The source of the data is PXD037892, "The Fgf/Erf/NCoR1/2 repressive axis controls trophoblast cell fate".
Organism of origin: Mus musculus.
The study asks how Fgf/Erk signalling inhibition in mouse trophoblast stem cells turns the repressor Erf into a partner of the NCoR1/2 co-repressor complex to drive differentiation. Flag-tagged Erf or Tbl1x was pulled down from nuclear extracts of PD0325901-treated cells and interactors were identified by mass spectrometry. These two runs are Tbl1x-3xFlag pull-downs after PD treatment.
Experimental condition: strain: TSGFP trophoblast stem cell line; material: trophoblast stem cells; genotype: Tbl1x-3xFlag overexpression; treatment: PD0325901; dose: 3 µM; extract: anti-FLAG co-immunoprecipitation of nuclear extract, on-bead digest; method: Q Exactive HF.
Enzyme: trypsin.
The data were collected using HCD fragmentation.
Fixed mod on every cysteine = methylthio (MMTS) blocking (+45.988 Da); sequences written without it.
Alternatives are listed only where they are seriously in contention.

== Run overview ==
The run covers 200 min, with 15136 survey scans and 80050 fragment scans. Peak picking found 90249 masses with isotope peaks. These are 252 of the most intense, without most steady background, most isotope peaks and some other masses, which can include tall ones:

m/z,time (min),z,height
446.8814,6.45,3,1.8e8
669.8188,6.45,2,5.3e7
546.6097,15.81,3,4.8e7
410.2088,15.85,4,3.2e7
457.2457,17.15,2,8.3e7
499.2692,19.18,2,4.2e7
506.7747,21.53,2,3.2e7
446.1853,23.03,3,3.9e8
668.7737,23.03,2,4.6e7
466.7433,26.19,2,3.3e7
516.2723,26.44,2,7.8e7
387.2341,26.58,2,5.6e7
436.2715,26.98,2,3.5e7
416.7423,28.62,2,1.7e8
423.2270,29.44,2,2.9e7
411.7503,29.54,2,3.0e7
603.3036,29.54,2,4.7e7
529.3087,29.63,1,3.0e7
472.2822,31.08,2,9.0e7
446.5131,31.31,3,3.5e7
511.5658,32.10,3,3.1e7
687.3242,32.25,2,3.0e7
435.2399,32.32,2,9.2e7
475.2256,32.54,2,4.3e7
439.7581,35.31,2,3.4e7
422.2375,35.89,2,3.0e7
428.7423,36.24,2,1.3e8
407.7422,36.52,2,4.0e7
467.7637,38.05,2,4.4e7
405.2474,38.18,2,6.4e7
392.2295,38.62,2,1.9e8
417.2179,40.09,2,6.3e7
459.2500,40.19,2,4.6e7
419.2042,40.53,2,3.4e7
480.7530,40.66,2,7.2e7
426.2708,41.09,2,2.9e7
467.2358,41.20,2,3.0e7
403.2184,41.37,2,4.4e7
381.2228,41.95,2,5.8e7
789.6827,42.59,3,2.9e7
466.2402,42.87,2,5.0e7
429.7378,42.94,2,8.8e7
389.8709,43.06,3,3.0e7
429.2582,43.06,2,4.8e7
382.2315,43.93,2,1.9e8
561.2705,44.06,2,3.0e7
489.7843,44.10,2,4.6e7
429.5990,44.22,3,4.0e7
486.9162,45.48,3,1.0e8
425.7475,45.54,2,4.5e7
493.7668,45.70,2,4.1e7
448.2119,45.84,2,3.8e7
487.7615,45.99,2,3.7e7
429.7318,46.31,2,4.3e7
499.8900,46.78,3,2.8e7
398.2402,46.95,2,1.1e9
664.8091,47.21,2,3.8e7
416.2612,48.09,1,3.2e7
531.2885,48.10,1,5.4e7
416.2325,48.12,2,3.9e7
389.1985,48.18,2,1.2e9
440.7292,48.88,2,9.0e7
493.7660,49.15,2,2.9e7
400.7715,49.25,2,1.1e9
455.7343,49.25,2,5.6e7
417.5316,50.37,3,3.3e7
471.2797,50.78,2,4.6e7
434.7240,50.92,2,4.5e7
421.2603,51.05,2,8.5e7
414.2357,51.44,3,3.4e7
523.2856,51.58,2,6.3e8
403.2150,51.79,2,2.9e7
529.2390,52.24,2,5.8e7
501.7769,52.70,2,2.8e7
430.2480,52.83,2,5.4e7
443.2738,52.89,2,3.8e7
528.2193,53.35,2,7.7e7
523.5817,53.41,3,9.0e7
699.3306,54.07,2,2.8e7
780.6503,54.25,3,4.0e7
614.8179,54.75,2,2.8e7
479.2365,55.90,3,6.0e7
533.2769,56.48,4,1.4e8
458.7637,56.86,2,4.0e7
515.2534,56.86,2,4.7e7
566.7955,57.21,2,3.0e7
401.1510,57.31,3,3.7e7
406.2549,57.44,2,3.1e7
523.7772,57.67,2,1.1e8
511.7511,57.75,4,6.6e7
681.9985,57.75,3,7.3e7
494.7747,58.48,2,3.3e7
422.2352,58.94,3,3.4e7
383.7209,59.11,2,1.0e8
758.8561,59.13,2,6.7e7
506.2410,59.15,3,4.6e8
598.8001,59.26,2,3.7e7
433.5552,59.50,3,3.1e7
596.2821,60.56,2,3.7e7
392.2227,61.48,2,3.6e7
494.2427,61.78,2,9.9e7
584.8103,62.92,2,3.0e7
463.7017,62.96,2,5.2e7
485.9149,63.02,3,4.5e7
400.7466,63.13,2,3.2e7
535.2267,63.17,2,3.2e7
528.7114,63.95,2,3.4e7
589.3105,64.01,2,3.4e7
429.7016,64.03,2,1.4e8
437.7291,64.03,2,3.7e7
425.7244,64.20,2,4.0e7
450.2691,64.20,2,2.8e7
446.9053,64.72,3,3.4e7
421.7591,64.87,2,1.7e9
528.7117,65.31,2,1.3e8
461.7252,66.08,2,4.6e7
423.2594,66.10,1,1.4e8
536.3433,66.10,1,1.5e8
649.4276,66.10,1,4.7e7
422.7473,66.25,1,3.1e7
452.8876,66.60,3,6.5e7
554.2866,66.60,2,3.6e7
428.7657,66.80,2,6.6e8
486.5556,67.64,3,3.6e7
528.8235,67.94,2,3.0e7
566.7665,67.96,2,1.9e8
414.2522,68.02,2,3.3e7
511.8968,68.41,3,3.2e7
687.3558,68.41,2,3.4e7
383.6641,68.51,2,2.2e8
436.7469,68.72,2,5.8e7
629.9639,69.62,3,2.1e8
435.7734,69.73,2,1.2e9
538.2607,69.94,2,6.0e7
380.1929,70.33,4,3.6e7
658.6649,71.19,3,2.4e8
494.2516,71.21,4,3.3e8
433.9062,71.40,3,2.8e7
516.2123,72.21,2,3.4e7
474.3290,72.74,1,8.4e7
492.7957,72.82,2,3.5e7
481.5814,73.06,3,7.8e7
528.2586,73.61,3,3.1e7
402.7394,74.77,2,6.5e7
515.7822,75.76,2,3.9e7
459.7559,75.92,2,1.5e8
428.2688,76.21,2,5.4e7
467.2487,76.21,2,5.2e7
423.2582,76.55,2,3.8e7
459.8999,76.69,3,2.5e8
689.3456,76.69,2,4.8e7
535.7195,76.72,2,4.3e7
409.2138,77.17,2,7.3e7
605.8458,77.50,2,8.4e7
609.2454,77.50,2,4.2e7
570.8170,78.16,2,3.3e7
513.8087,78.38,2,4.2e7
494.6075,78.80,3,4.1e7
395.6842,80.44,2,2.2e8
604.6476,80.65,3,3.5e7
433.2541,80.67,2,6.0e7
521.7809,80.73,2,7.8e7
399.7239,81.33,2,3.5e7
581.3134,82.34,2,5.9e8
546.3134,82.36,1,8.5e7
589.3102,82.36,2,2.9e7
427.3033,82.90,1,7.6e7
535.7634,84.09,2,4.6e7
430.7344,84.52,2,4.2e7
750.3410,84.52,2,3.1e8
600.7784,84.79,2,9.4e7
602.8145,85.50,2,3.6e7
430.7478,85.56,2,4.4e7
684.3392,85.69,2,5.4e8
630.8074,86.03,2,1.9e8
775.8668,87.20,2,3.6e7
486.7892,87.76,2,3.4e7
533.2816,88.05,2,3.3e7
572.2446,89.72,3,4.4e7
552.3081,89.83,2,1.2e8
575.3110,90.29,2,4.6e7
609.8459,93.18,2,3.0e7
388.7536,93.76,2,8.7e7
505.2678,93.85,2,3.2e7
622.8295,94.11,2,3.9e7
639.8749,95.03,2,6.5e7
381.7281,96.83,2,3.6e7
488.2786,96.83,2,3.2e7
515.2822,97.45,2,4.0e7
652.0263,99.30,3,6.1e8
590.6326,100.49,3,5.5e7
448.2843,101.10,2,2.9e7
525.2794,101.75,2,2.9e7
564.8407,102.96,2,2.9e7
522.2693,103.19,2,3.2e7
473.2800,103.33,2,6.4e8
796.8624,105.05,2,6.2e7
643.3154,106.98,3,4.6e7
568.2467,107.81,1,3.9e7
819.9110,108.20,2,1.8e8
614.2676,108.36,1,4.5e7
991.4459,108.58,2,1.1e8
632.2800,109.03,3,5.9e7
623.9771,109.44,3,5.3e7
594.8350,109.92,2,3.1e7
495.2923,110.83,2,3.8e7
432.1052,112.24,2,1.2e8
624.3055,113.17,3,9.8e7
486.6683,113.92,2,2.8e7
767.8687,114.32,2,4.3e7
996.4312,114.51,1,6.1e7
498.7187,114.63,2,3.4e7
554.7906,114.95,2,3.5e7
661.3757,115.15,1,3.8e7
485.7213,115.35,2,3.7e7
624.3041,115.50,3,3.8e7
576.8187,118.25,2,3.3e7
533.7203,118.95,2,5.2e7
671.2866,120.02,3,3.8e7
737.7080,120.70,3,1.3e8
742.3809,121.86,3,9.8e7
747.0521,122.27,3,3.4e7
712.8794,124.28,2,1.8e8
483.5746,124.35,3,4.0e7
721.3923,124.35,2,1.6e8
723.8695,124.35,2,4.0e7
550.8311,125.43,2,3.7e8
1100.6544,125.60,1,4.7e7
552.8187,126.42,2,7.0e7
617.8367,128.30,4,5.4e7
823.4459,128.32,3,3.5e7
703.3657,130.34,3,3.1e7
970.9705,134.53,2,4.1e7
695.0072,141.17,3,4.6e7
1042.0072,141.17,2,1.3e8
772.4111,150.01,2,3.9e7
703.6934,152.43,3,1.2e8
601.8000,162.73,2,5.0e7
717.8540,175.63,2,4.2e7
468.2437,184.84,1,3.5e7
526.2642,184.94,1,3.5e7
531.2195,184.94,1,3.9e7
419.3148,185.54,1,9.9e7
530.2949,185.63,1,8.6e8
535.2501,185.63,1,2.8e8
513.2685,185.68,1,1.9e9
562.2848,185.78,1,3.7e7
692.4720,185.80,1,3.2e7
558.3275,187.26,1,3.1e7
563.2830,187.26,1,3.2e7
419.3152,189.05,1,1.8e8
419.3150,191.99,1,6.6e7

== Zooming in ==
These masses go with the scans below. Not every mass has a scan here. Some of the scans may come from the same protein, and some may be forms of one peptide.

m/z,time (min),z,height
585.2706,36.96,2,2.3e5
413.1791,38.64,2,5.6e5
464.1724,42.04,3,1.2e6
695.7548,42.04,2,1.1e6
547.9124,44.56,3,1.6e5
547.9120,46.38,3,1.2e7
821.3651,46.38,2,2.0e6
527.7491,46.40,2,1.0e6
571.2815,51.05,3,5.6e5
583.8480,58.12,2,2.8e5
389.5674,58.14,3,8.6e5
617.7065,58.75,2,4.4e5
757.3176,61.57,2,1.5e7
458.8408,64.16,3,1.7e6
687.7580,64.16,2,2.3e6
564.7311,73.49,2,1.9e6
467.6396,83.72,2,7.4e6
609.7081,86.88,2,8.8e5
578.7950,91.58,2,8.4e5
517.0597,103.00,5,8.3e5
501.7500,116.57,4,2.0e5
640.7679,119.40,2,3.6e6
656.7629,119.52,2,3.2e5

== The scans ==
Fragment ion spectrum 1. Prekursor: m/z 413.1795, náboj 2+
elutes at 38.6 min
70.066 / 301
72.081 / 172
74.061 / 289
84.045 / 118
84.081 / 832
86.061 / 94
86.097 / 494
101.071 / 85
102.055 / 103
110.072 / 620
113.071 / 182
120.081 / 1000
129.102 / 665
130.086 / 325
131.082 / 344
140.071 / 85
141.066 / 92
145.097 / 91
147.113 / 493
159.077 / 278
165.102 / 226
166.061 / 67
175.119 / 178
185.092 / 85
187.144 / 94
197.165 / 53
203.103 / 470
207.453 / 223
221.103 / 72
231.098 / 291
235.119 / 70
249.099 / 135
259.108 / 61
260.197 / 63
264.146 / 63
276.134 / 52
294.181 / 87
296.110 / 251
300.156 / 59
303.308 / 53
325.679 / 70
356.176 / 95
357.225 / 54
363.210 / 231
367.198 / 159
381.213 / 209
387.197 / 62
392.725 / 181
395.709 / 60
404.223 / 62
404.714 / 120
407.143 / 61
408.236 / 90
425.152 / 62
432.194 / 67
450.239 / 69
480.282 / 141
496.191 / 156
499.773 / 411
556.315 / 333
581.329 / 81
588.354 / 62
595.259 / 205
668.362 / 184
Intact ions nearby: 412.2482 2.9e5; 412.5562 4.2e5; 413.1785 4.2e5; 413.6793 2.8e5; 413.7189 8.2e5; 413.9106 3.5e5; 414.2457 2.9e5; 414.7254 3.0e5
Rank 1: TEVAECK (0.99)
From: General transcription factor 3C polypeptide 4 (Gtf3c4, Q8BMQ2)
Peaks accounted for:
84.081 → imm K-NH3
129.102 → y1-H2O+
147.113 → y1+
203.103 → a2+
130.086 → y1-NH3+
231.098 → b2+
74.061 → a1+
296.110 → y2+
595.259 → y5+
72.081 → imm V
496.191 → y4+
84.045 → imm E-H2O
102.055 → imm E
425.152 → y3+
407.143 → y3-H2O+
300.156 → internal EVA

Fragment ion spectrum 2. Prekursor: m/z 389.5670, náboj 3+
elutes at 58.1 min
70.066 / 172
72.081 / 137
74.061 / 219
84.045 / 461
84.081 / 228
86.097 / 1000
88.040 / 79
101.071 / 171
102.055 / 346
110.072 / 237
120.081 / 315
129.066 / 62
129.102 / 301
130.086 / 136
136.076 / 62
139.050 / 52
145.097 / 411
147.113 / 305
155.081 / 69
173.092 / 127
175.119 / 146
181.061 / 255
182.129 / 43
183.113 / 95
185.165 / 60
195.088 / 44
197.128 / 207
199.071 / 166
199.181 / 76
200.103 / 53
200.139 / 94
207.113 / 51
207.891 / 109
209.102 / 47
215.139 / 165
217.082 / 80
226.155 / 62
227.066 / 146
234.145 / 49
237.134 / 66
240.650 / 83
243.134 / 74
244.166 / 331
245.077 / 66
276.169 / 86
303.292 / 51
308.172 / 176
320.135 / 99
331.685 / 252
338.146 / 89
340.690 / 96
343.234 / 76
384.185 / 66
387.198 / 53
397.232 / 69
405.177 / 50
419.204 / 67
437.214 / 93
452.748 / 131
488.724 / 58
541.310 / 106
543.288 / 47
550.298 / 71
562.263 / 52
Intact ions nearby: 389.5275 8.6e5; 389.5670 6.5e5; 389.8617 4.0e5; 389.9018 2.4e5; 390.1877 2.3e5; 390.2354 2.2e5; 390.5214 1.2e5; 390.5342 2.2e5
Rank 1: TAQVLIGHISK (0.90)
From: General transcription factor 3C polypeptide 4 (Gtf3c4, Q8BMQ2)
Peaks accounted for:
86.097 → imm L/I
84.045 → imm Q-NH3
145.097 → a2+
147.113 → y1+
129.102 → y1-H2O+
110.072 → imm H
84.081 → imm K-NH3
74.061 → y1++
308.172 → internal IGH
101.071 → imm Q
72.081 → imm V
130.086 → y1-NH3+
173.092 → b2+
541.310 → y5+
155.081 → b2-H2O+
234.145 → y2+

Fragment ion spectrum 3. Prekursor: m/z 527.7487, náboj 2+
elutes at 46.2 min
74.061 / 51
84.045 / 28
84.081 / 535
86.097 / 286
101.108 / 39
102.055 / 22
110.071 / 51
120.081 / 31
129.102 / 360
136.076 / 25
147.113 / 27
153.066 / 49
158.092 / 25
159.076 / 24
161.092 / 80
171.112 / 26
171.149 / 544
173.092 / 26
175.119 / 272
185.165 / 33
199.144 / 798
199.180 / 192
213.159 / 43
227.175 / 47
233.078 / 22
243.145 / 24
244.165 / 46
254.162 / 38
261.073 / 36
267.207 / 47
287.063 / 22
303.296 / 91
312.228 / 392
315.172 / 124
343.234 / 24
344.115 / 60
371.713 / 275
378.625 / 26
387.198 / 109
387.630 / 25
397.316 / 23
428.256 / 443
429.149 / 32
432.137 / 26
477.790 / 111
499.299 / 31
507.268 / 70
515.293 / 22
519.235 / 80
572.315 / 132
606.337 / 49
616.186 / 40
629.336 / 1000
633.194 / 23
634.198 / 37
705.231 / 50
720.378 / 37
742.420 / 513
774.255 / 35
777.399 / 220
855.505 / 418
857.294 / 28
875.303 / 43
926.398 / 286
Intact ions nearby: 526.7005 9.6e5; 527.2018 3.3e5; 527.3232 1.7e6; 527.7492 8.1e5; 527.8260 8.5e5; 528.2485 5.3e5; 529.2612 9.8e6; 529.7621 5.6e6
Rank 1: KCGNVNFAR (0.90)
From: Zinc finger Ran-binding domain-containing protein 2 (Zranb2, Q9R020)
Peaks accounted for:
84.081 → imm K-NH3
926.398 → y8+
175.119 → y1+
777.399 → y7+
519.235 → precursor-NH3++
507.268 → y4+
606.337 → y5+
101.108 → a1+
720.378 → y6+
261.073 → b2-NH3+
120.081 → imm F
432.137 → b4-NH3+
158.092 → y1-NH3+

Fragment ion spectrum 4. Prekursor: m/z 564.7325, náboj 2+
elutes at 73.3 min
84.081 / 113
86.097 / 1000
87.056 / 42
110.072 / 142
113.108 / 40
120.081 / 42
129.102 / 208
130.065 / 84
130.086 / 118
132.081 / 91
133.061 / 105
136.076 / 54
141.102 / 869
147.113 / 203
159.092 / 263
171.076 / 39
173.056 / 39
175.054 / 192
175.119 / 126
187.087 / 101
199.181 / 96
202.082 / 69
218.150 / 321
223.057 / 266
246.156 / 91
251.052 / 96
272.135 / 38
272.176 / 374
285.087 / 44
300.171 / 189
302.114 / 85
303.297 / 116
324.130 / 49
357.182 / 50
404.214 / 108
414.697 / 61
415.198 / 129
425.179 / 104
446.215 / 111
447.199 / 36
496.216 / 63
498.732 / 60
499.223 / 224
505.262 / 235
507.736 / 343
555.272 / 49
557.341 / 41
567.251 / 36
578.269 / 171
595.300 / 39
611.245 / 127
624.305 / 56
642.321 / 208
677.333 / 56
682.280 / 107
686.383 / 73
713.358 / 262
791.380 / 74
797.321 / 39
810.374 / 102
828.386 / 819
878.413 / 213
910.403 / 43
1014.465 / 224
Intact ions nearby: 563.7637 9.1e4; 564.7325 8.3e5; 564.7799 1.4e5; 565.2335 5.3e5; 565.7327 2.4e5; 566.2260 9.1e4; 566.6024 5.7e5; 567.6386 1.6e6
Rank 1: TCSNVNW[Dioxidation]AR (0.40)
From: Zinc finger Ran-binding domain-containing protein 2 (Zranb2, Q9R020), if the peptide is right
Peaks accounted for:
223.057 → a2+
159.092 → imm W
878.413 → y7+
578.269 → y4+
175.119 → y1+
446.215 → y3-H2O+
251.052 → b2+
246.156 → y2+
791.380 → y6+
677.333 → y5+
87.056 → imm N
447.199 → y3-NH3+

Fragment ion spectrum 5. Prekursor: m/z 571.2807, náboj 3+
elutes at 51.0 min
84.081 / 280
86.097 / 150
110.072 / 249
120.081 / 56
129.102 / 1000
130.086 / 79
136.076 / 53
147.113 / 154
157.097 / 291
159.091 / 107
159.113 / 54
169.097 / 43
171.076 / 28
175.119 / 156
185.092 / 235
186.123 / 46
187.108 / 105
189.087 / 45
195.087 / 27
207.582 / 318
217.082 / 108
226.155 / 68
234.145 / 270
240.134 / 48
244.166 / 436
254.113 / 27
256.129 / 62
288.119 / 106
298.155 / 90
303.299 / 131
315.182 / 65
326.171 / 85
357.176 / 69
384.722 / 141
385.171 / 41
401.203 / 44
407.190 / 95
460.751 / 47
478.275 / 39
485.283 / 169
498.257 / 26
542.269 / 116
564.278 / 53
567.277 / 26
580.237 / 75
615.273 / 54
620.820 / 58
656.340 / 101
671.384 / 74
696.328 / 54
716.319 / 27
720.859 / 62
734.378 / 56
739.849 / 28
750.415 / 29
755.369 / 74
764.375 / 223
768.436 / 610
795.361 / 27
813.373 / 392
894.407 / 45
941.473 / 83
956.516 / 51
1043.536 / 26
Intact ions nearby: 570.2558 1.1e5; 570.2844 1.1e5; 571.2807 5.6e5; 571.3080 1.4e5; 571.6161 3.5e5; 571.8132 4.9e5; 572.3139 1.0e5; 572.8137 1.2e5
Rank 1: SPSEALWKPTHEDSK (0.99)
From: General transcription factor 3C polypeptide 4 (Gtf3c4, Q8BMQ2)
Peaks accounted for:
129.102 → y1-H2O+
813.373 → y7+
157.097 → a2+
84.081 → imm K-NH3
234.145 → y2+
110.072 → imm H
185.092 → b2+
764.375 → y13++
147.113 → y1+
86.097 → imm L/I
542.269 → y14+++
159.091 → imm W
288.119 → internal SEA
656.340 → y11++
407.190 → y7++
941.473 → y8+
130.086 → y1-NH3+
580.237 → internal PTHED
755.369 → y13-H2O++
720.859 → y12++
620.820 → y10++
615.273 → y5+
564.278 → y9++
401.203 → internal SEAL
385.171 → internal PSEA
739.849 → b13++
254.113 → b3-H2O+
795.361 → y7-H2O+
716.319 → y6+
498.257 → internal PSEAL
567.277 → b6-H2O+

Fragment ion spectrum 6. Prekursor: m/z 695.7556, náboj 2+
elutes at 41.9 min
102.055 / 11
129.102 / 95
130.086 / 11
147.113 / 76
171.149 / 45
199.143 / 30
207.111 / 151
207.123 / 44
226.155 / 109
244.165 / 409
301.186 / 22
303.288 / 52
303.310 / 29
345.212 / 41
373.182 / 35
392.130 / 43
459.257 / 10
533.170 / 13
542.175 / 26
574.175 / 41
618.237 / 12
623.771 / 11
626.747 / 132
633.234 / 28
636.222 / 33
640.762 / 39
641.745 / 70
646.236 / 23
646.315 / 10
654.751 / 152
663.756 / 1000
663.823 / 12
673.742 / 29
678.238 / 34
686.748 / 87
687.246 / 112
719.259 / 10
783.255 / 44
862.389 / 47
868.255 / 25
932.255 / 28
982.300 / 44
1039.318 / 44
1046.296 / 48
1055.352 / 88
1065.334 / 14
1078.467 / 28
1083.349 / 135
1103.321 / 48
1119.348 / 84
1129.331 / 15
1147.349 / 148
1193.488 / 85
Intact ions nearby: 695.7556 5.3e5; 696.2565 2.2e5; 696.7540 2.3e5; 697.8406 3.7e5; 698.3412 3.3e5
Rank 1: RSECNM[Oxidation]CNTPK (0.99)
From: Zinc finger Ran-binding domain-containing protein 2 (Zranb2, Q9R020)
Peaks accounted for:
663.756 → precursor-CH4SO++
244.165 → y2+
1147.349 → b9+
1083.349 → b9-CH4SO+
687.246 → precursor-NH3++
226.155 → y2-H2O+
129.102 → y1-H2O+
686.748 → precursor-H2O++
1119.348 → a9+
147.113 → y1+
1046.296 → b8+
783.255 → b6+
982.300 → b8-CH4SO+
392.130 → b6++
574.175 → b9++
345.212 → y3+
373.182 → b3+
636.222 → b5+
932.255 → b7+
868.255 → b7-CH4SO+
1129.331 → b9-H2O+
102.055 → imm E
130.086 → y1-NH3+
719.259 → b6-CH4SO+
459.257 → y4+

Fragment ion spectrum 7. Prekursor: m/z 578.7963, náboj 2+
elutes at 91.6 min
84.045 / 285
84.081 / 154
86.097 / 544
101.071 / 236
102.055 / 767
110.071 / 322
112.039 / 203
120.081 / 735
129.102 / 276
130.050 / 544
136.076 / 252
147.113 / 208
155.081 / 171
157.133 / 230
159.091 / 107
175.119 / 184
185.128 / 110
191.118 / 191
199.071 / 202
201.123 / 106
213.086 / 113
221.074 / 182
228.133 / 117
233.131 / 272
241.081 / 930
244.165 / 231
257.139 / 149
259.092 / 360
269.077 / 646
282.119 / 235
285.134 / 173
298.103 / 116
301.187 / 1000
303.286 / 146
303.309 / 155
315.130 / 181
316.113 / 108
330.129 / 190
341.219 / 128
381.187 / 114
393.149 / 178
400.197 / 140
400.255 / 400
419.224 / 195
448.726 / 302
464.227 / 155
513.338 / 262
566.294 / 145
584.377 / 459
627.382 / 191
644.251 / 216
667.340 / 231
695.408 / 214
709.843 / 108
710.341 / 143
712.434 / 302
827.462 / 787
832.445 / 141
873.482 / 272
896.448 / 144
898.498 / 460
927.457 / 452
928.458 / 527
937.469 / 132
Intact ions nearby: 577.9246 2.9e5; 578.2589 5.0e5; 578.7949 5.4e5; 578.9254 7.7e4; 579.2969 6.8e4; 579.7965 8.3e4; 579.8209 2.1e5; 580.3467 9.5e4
Rank 1: [Acetyl]-SEADQALVGPK (0.99)
From: General transcription factor 3C polypeptide 4 (Gtf3c4, Q8BMQ2)
Peaks accounted for:
301.187 → y3+
241.081 → b2-H2O+
827.462 → y8+
102.055 → a1+
130.050 → b1+
86.097 → imm L/I
898.498 → y9+
584.377 → y6+
400.255 → y4+
259.092 → b2+
712.434 → y7+
84.045 → imm E-H2O
129.102 → y1-H2O+
513.338 → y5+
101.071 → imm Q
244.165 → y2+
157.133 → internal AL-CO
644.251 → b6+
695.408 → y7-NH3+
147.113 → y1+
330.129 → b3+
315.130 → internal ADQ
155.081 → internal GP
84.081 → imm K-NH3
341.219 → internal ALVG
298.103 → internal EAD-H2O
185.128 → internal AL
316.113 → internal EAD

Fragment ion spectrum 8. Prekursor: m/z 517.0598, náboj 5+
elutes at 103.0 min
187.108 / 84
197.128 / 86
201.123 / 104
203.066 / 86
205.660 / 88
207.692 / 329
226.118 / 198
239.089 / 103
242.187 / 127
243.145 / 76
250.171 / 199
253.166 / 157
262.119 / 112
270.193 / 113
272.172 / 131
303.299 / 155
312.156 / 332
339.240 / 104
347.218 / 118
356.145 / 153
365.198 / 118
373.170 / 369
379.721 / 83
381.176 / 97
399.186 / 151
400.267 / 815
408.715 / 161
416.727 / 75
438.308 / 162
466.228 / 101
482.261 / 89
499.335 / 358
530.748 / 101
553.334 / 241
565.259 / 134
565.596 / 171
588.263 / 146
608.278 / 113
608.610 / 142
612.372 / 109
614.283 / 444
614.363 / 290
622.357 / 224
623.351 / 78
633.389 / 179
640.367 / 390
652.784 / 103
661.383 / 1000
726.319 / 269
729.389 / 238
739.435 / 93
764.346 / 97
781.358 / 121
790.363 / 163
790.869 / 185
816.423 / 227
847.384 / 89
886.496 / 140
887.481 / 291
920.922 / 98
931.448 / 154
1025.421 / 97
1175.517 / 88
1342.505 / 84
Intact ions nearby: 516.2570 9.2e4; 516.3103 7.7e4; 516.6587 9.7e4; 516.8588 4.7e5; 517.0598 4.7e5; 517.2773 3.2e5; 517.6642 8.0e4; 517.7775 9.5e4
Rank 1: no reliable match

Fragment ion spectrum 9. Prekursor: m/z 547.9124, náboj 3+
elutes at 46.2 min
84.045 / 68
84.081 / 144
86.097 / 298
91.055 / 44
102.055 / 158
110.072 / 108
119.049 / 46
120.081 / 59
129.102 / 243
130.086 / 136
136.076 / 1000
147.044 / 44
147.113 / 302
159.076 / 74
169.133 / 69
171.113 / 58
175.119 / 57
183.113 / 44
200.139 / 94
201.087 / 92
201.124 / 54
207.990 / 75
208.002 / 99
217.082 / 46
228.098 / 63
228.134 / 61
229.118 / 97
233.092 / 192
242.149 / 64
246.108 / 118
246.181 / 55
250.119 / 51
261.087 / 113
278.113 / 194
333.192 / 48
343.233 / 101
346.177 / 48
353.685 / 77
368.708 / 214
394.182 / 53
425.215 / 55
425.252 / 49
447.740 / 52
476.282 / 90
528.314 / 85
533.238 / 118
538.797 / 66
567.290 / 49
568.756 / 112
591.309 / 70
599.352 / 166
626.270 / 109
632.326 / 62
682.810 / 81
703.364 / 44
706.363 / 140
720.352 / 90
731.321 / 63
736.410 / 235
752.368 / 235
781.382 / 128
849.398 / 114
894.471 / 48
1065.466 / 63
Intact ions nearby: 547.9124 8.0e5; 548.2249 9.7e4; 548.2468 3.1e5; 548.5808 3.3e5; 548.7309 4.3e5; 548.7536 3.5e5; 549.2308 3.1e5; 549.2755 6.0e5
Rank 1: YNLDASEEEDSNKK (0.99)
From: Zinc finger Ran-binding domain-containing protein 2 (Zranb2, Q9R020)
Peaks accounted for:
136.076 → imm Y
147.113 → y1+
86.097 → imm L/I
129.102 → y1-H2O+
278.113 → b2+
102.055 → imm E
84.081 → imm K-NH3
130.086 → y1-NH3+
533.238 → y9++
849.398 → y7+
261.087 → b2-NH3+
568.756 → y10++
626.270 → y11++
229.118 → internal LD
200.139 → internal NL-CO
476.282 → y4+
720.352 → y6+
682.810 → y12++
159.076 → internal AS
591.309 → y5+
84.045 → imm E-H2O
1065.466 → y9+
731.321 → y13-NH3++
228.134 → internal NL
201.124 → internal LD-CO
250.119 → a2+
217.082 → internal SE

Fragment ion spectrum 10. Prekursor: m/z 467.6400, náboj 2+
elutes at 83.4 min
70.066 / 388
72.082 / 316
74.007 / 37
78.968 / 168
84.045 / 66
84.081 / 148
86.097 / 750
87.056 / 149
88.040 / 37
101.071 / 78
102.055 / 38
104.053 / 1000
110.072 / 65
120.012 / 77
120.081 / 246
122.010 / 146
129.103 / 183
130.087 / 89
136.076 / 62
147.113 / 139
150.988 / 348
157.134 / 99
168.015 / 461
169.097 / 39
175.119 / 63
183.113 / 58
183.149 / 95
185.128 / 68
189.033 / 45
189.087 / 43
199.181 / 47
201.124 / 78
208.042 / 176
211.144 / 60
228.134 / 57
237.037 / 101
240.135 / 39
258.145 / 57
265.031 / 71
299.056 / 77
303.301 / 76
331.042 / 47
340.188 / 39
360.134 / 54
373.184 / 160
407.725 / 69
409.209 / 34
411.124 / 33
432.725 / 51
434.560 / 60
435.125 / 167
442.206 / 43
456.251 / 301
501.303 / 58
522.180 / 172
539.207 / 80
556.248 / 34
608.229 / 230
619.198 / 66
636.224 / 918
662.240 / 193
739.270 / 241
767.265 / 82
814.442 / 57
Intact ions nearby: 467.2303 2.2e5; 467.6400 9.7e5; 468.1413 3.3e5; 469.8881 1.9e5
Rank 1: RSECNMC (0.90)
From: Zinc finger Ran-binding domain-containing protein 2 (Zranb2, Q9R020)
Peaks accounted for:
104.053 → imm M
636.224 → b5+
168.015 → y1+
739.270 → a6+
608.229 → a5+
522.180 → b4+
373.184 → b3+
87.056 → imm N
767.265 → b6+
299.056 → y2+
84.045 → imm E-H2O
619.198 → b5-NH3+
102.055 → imm E

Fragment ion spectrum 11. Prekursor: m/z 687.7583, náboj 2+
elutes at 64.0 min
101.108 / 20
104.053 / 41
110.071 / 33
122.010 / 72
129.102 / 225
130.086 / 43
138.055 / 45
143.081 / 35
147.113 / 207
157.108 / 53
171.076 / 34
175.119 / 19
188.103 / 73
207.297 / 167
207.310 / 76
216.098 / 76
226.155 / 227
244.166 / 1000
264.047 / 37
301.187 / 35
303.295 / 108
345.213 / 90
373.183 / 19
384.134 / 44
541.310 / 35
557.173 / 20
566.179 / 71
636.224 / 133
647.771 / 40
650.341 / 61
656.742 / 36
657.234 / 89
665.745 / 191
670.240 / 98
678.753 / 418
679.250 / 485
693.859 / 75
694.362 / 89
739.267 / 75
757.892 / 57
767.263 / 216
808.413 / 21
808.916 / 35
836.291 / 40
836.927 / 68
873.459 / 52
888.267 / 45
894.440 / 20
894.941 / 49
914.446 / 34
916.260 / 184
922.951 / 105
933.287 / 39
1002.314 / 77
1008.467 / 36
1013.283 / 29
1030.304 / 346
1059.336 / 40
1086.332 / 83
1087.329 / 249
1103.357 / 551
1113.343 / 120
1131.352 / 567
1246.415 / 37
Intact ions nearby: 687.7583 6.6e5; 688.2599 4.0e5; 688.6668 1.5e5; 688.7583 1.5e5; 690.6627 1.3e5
Against scan 6, the neutral mass is about 15.99 Da lighter. Shared peaks include that scan's b3+, b5+, y1+, y2+ and y3+. Shifted by that mass, divided by the ion's charge: scan 6's b6+ to 767.263, b6++ to 384.134, b7+ to 916.260, b8+ to 1030.304, b9+ to 1131.352.
Rank 1: RSECNMCNTPK (0.99)
From: Zinc finger Ran-binding domain-containing protein 2 (Zranb2, Q9R020)
Peaks accounted for:
244.166 → y2+
1131.352 → b9+
1103.357 → a9+
679.250 → precursor-NH3++
678.753 → precursor-H2O++
1030.304 → b8+
226.155 → y2-H2O+
129.102 → y1-H2O+
767.263 → b6+
147.113 → y1+
916.260 → b7+
636.224 → b5+
1113.343 → b9-H2O+
345.213 → y3+
1002.314 → a8+
216.098 → internal NT
739.267 → a6+
188.103 → internal NT-CO
566.179 → b9++
888.267 → a7+
384.134 → b6++
130.086 → y1-NH3+
104.053 → imm M
264.047 → internal CN
1013.283 → b8-NH3+
557.173 → b9-H2O++
101.108 → imm K
373.183 → b3+

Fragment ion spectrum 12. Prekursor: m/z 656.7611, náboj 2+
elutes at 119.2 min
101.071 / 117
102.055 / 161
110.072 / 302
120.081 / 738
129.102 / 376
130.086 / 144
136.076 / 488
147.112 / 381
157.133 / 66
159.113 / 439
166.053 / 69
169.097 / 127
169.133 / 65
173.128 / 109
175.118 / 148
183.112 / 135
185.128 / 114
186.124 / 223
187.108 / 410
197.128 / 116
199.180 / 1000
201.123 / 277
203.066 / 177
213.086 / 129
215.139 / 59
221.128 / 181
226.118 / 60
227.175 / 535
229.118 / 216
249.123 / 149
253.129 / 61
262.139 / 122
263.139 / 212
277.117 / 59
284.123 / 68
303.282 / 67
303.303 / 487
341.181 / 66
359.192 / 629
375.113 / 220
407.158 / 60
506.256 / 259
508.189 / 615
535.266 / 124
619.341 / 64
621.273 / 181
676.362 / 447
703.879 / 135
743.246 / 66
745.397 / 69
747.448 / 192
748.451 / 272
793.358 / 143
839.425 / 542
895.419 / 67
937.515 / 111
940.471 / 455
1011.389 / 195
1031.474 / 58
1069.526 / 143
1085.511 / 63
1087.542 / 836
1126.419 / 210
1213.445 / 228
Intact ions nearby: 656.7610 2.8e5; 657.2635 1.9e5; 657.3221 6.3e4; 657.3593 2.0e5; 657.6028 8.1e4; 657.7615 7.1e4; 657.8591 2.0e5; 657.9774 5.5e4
Rank 1: VSDGDW[Dioxidation]ICPDK (0.85)
From: Zinc finger Ran-binding domain-containing protein 2 (Zranb2, Q9R020)
Peaks accounted for:
359.192 → y3+
508.189 → y4+
159.113 → a2+
187.108 → b2+
147.112 → y1+
129.102 → y1-H2O+
1213.445 → y10+
375.113 → internal SDGD
1126.419 → y9+
1011.389 → y8+
621.273 → y5+
130.086 → y1-NH3+
169.097 → b2-H2O+
262.139 → y2+
284.123 → b3-H2O+
341.181 → y3-H2O+

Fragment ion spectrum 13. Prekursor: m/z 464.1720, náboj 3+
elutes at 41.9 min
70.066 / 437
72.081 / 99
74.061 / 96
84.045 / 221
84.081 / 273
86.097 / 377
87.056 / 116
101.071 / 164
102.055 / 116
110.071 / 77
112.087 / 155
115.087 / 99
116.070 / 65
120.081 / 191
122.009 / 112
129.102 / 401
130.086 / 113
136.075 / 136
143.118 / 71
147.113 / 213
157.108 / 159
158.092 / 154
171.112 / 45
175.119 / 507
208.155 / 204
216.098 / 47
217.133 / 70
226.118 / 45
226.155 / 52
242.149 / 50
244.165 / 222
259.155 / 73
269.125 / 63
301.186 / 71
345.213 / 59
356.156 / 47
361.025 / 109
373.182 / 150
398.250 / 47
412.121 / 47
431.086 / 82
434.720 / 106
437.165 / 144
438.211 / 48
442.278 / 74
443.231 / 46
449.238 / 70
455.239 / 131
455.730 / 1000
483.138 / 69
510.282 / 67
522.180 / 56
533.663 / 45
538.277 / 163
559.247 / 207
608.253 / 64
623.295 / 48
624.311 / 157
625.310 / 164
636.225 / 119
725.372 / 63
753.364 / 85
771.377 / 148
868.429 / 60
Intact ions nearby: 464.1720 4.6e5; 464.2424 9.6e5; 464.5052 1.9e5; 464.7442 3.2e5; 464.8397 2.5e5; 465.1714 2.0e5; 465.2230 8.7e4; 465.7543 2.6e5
Same neutral mass as scan 6, in a different charge state and at about the same time. Shared peaks include scan 6's b3+, b5+, y1+, y2+ and y3+.
Rank 1: RSECNM[Oxidation]CNTPK (0.99)
From: Zinc finger Ran-binding domain-containing protein 2 (Zranb2, Q9R020)
Peaks accounted for:
70.066 → imm P
129.102 → y1-H2O+
84.081 → imm K-NH3
244.165 → y2+
84.045 → imm E-H2O
147.113 → y1+
112.087 → imm R-NH3
373.182 → b3+
636.225 → b5+
87.056 → imm N
102.055 → imm E
130.086 → y1-NH3+
74.061 → y1++
608.253 → y5+
345.213 → y3+
522.180 → b4+
226.155 → y2-H2O+
356.156 → b3-NH3+
Further peaks fit a co-eluting peptide: RFSFSQR [z=2] - y1+ 175.119, b4+ 538.277, y5+ 624.311, b5+ 625.310, b6+ 753.364, y6+ 771.377

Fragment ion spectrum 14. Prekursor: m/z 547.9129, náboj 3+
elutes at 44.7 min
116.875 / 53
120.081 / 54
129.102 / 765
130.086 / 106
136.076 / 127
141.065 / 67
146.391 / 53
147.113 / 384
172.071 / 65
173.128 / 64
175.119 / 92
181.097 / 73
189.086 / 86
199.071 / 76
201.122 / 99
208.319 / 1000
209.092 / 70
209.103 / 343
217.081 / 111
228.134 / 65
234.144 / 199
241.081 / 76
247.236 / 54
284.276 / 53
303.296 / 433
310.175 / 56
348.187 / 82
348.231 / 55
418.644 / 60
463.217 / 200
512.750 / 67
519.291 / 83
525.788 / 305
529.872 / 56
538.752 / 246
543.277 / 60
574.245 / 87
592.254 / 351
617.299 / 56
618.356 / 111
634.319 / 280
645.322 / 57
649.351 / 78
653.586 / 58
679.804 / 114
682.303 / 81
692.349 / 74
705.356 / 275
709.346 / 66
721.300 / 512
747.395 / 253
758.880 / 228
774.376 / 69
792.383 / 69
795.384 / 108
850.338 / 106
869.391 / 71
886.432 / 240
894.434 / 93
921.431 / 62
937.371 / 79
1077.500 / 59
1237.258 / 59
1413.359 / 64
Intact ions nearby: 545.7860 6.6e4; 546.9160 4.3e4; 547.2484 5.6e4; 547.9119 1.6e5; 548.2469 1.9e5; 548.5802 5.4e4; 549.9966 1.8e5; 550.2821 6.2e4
Rank 1: KYNLDASEEEDSNK (0.98)
From: Zinc finger Ran-binding domain-containing protein 2 (Zranb2, Q9R020)
Peaks accounted for:
129.102 → y1-H2O+
721.300 → y6+
147.113 → y1+
592.254 → y5+
634.319 → b5+
705.356 → b6+
463.217 → y4+
136.076 → imm Y
850.338 → y7+
130.086 → y1-NH3+
574.245 → y5-H2O+
519.291 → b4+
348.187 → y3+
937.371 → y8+
774.376 → b7-H2O+
792.383 → b7+
921.431 → b8+
617.299 → b5-NH3+

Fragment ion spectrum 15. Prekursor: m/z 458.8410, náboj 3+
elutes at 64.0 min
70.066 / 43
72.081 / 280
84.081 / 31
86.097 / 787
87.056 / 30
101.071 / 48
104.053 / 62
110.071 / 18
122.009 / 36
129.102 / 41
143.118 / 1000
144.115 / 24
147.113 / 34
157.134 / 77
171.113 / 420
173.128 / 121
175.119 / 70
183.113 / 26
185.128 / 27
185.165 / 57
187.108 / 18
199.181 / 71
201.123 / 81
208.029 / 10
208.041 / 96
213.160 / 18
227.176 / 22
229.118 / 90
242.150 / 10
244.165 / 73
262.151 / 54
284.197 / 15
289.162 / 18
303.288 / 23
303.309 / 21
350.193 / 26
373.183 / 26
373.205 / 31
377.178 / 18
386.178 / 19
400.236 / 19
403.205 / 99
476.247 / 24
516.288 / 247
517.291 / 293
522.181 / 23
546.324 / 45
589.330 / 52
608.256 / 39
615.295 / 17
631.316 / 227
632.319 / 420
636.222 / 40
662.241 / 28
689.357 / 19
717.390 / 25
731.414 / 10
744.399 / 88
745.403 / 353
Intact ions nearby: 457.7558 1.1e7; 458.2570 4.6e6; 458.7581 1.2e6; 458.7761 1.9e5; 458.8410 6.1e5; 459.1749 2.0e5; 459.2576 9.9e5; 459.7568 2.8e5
The same neutral mass as scan 11, in a different charge state and at about the same time. The peaks in common include scan 11's b3+, b5+, y1+ and y2+.
Rank 1: RSECNMCNTPK (0.90)
From: Zinc finger Ran-binding domain-containing protein 2 (Zranb2, Q9R020)
Peaks accounted for:
244.165 → y2+
104.053 → imm M
70.066 → imm P
129.102 → y1-H2O+
636.222 → b5+
608.256 → y5+
147.113 → y1+
84.081 → imm K-NH3
87.056 → imm N
373.183 → b3+
522.181 → b4+

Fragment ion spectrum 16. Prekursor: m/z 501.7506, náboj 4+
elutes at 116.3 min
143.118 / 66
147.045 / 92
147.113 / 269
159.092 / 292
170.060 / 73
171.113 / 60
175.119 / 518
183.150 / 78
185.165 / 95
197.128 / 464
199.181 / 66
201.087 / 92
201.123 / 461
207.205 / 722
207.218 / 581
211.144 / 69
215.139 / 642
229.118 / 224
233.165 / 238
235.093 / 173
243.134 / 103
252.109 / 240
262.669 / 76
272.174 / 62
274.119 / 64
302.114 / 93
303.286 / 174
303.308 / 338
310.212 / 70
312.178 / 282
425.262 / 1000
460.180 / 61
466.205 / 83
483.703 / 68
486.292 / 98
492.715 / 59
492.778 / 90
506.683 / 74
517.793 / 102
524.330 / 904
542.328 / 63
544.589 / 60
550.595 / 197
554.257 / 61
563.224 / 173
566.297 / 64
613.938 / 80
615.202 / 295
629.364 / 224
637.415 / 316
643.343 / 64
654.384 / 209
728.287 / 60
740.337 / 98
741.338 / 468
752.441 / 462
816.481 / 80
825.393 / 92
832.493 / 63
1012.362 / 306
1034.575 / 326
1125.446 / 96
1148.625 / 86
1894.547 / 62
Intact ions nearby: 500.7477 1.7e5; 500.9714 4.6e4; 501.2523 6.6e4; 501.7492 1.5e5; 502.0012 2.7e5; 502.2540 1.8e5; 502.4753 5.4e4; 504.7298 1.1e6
Rank 1: ELICDVHNPGQDLVIHR (0.99)
From: General transcription factor 3C polypeptide 4 (Gtf3c4, Q8BMQ2)
Peaks accounted for:
425.262 → y3+
524.330 → y4+
215.139 → a2+
175.119 → y1+
752.441 → y6+
1034.575 → y9+
637.415 → y5+
312.178 → y2+
243.134 → b2+
517.793 → y9++
1148.625 → y10+
466.205 → internal DVHN
262.669 → y4++
566.297 → y10-NH3++
643.343 → y11++

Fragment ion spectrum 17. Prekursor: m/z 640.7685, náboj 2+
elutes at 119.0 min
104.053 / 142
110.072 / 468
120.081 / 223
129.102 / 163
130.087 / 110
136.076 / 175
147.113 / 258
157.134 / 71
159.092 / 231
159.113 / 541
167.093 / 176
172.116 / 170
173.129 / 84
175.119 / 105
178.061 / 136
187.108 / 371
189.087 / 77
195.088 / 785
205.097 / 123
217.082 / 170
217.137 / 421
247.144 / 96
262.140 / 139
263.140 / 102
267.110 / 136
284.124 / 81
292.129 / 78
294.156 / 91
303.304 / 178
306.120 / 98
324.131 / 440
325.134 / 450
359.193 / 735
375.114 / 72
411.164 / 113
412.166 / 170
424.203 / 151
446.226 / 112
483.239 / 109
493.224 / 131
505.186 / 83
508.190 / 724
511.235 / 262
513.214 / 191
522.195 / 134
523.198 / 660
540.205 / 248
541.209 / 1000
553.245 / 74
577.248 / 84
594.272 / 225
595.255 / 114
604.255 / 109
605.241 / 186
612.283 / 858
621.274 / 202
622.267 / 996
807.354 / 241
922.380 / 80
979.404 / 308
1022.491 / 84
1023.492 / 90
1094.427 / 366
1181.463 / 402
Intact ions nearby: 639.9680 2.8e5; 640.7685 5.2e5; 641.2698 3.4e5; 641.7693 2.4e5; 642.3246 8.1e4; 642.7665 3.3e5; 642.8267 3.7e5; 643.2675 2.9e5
Relative to scan 12, this peptide measures about 31.99 Da lighter. Shared peaks include scan 12's b2+, y1+, y2+, y3+, y4+ and y5+. Shifted by that mass: scan 12's y8+ to 979.404, y9+ to 1094.427, y10+ to 1181.463.
Rank 1: VSDGDWICPDK (0.99)
From: Zinc finger Ran-binding domain-containing protein 2 (Zranb2, Q9R020)
Peaks accounted for:
359.193 → y3+
508.190 → y4+
159.113 → a2+
1181.463 → y10+
187.108 → b2+
1094.427 → y9+
979.404 → y8+
147.113 → y1+
807.354 → y6+
159.092 → imm W
621.274 → y5+
129.102 → y1-H2O+
262.140 → y2+
130.087 → y1-NH3+
284.124 → b3-H2O+
922.380 → y7+
375.114 → internal SDGD

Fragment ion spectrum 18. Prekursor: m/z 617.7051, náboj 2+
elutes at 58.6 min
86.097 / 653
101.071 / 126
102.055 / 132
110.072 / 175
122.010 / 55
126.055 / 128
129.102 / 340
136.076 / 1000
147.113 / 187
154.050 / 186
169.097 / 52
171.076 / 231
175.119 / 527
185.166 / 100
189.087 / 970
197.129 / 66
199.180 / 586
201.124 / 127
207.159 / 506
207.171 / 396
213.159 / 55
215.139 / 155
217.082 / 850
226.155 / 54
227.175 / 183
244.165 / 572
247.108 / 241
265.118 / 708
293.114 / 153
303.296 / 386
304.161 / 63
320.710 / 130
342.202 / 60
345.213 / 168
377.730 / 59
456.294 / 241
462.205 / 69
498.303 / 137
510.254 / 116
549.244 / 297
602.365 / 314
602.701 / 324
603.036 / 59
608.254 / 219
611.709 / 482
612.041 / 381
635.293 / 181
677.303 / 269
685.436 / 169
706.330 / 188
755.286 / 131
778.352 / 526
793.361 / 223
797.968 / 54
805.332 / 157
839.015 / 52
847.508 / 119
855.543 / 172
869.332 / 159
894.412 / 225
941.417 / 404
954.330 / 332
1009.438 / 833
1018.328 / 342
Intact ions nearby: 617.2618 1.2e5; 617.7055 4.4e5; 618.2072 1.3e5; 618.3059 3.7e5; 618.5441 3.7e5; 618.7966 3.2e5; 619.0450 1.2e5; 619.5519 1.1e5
Against scan 13, the neutral mass is about 156.10 Da lighter. Shared peaks include that scan's y1+, y2+, y3+ and y5+. Shifted by that mass: that scan's b3+ to 217.082 (b2+ here).
Rank 1: SECNM[Oxidation]CNTPK (0.99)
From: Zinc finger Ran-binding domain-containing protein 2 (Zranb2, Q9R020)
Peaks accounted for:
189.087 → a2+
217.082 → b2+
244.165 → y2+
1018.328 → y8+
129.102 → y1-H2O+
954.330 → y8-CH4SO+
608.254 → y5+
147.113 → y1+
345.213 → y3+
869.332 → y7+
805.332 → y7-CH4SO+
102.055 → imm E
755.286 → y6+
226.155 → y2-H2O+

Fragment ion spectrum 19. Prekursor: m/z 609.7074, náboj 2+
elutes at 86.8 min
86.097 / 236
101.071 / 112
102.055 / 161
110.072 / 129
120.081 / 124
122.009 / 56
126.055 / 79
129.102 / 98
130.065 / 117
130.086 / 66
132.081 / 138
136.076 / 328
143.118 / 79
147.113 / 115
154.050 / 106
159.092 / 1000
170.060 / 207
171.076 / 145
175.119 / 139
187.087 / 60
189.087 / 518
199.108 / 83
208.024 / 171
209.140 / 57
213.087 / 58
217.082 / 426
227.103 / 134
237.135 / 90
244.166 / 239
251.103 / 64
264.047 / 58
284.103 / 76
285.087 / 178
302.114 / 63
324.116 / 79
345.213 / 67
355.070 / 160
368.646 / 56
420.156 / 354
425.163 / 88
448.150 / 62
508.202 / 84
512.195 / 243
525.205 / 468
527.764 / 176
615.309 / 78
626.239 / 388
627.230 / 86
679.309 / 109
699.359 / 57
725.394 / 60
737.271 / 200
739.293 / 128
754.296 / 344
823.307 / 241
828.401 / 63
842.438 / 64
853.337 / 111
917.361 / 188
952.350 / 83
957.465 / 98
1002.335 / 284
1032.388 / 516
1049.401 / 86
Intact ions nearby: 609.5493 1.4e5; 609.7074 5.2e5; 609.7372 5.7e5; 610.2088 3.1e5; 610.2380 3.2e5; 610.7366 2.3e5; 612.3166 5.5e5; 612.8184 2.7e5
Compared with scan 18, the neutral mass is about 16.00 Da lighter. Shared peaks include scan 18's b2+, y1+, y2+ and y3+. Shifted by that mass: scan 18's y6+ to 739.293, y7+ to 853.337, y8+ to 1002.335.
Rank 1: SECNMCNTPK (0.99)
From: Zinc finger Ran-binding domain-containing protein 2 (Zranb2, Q9R020)
Peaks accounted for:
189.087 → a2+
217.082 → b2+
1002.335 → y8+
244.166 → y2+
102.055 → imm E
739.293 → y6+
147.113 → y1+
853.337 → y7+
129.102 → y1-H2O+
345.213 → y3+
130.086 → y1-NH3+

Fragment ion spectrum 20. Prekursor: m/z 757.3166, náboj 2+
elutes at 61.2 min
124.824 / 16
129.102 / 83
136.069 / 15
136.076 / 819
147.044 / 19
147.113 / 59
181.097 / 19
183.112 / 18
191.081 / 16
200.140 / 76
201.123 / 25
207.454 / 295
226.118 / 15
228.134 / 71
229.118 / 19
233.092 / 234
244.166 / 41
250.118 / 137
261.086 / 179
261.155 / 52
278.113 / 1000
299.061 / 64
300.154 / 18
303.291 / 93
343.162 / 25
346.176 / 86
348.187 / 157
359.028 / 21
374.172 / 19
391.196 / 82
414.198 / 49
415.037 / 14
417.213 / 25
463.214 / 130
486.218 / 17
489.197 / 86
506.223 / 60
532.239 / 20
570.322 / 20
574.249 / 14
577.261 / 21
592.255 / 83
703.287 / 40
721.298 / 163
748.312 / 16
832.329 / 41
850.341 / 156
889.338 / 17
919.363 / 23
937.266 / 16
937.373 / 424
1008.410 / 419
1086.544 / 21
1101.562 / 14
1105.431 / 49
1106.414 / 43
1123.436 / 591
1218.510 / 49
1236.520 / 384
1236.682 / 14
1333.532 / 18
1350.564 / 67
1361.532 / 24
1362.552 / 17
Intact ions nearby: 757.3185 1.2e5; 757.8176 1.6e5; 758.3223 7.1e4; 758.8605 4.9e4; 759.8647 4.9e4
Relative to scan 9, the neutral mass is about 128.10 Da lighter. Shared peaks include scan 9's b2+ and y1+. Shifted by that mass: that scan's y4+ to 348.187 (y3+ here), y5+ to 463.214 (y4+ here), y6+ to 592.255 (y5+ here), y7+ to 721.298 (y6+ here), y9+ to 937.373 (y8+ here).
Rank 1: YNLDASEEEDSNK (0.99)
From: Zinc finger Ran-binding domain-containing protein 2 (Zranb2, Q9R020)
Peaks accounted for:
278.113 → b2+
136.076 → imm Y
1123.436 → y10+
937.373 → y8+
1008.410 → y9+
1236.520 → y11+
261.086 → b2-NH3+
721.298 → y6+
348.187 → y3+
850.341 → y7+
250.118 → a2+
463.214 → y4+
489.197 → b4-NH3+
592.255 → y5+
129.102 → y1-H2O+
391.196 → b3+
200.140 → internal NL-CO
228.134 → internal NL
1350.564 → y12+
506.223 → b4+
147.113 → y1+
261.155 → y2+
1105.431 → y10-H2O+
414.198 → internal NLDA
1218.510 → y11-H2O+
1106.414 → y10-NH3+
832.329 → y7-H2O+
703.287 → y6-H2O+
343.162 → internal NLD
201.123 → internal LD-CO
919.363 → y8-H2O+
577.261 → b5+
229.118 → internal LD
374.172 → b3-NH3+
300.154 → internal LDA
1333.532 → y12-NH3+
748.312 → precursor-H2O++
574.249 → y5-H2O+

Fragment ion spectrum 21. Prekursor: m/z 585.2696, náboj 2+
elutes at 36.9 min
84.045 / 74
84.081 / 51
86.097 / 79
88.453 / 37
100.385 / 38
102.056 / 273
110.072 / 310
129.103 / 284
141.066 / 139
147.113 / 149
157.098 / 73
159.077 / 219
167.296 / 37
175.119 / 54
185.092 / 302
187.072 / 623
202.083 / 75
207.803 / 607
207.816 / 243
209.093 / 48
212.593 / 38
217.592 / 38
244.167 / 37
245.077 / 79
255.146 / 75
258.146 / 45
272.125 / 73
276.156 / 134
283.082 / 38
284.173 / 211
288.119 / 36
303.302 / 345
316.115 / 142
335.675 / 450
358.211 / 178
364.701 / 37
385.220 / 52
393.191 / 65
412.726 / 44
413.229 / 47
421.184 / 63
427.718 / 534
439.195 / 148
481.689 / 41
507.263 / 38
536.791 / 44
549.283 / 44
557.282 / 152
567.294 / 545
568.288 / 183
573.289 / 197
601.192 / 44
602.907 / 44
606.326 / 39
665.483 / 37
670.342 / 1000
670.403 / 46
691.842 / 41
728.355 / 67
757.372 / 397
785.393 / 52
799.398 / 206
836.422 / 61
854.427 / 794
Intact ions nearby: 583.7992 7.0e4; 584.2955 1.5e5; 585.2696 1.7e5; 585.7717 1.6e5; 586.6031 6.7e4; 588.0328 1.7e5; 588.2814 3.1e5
Rank 1: ADEPSPPAEEK (0.99)
From: General transcription factor 3C polypeptide 4 (Gtf3c4, Q8BMQ2)
Peaks accounted for:
670.342 → y6+
854.427 → y8+
187.072 → b2+
427.718 → y8++
335.675 → y6++
757.372 → y7+
185.092 → internal PS
129.103 → y1-H2O+
102.056 → imm E
159.077 → a2+
573.289 → y5+
147.113 → y1+
316.115 → b3+
276.156 → y2+
245.077 → internal DE
84.045 → imm E-H2O
157.098 → internal PS-CO
836.422 → y8-H2O+
84.081 → imm K-NH3
258.146 → y2-H2O+
288.119 → a3+

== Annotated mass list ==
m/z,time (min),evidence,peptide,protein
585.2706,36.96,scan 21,ADEPSPPAEEK,Gtf3c4
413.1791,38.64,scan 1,TEVAECK,Gtf3c4
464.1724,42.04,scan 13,RSECNM[Oxidation]CNTPK,Zranb2
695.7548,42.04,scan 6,RSECNM[Oxidation]CNTPK,Zranb2
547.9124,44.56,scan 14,KYNLDASEEEDSNK,Zranb2
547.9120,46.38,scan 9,YNLDASEEEDSNKK,Zranb2
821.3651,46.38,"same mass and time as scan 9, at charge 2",YNLDASEEEDSNKK,Zranb2
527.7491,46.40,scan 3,KCGNVNFAR,Zranb2
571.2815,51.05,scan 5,SPSEALWKPTHEDSK,Gtf3c4
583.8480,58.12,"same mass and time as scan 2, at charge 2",TAQVLIGHISK,Gtf3c4
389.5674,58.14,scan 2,TAQVLIGHISK,Gtf3c4
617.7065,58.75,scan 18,SECNM[Oxidation]CNTPK,Zranb2
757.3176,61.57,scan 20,YNLDASEEEDSNK,Zranb2
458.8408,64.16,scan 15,RSECNMCNTPK,Zranb2
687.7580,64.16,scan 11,RSECNMCNTPK,Zranb2
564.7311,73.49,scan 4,TCSNVNW[Dioxidation]AR (only a guess),"Zranb2, if the peptide is right"
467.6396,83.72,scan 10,RSECNMC,Zranb2
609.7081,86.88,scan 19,SECNMCNTPK,Zranb2
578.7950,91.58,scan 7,[Acetyl]-SEADQALVGPK,Gtf3c4
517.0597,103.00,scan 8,not assigned,-
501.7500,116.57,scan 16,ELICDVHNPGQDLVIHR,Gtf3c4
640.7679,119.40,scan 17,VSDGDWICPDK,Zranb2
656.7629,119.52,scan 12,VSDGDW[Dioxidation]ICPDK,Zranb2

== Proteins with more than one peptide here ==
- Scans 1, 2, 5, 7, 16 and 21: 6 peptides of General transcription factor 3C polypeptide 4 (Gtf3c4, Q8BMQ2). These scans cover residues 2-23, 86-102, 120-126, 587-601 and 721-731 of its 817 residues.
- Scans 3, 6, 9, 10, 11, 12, 13, 14, 15, 17, 18, 19 and 20: 8 peptides of Zinc finger Ran-binding domain-containing protein 2 (Zranb2, Q9R020). These scans cover residues 8-27, 82-92 and 182-196 of its 330 residues. Scan 4 may belong here too.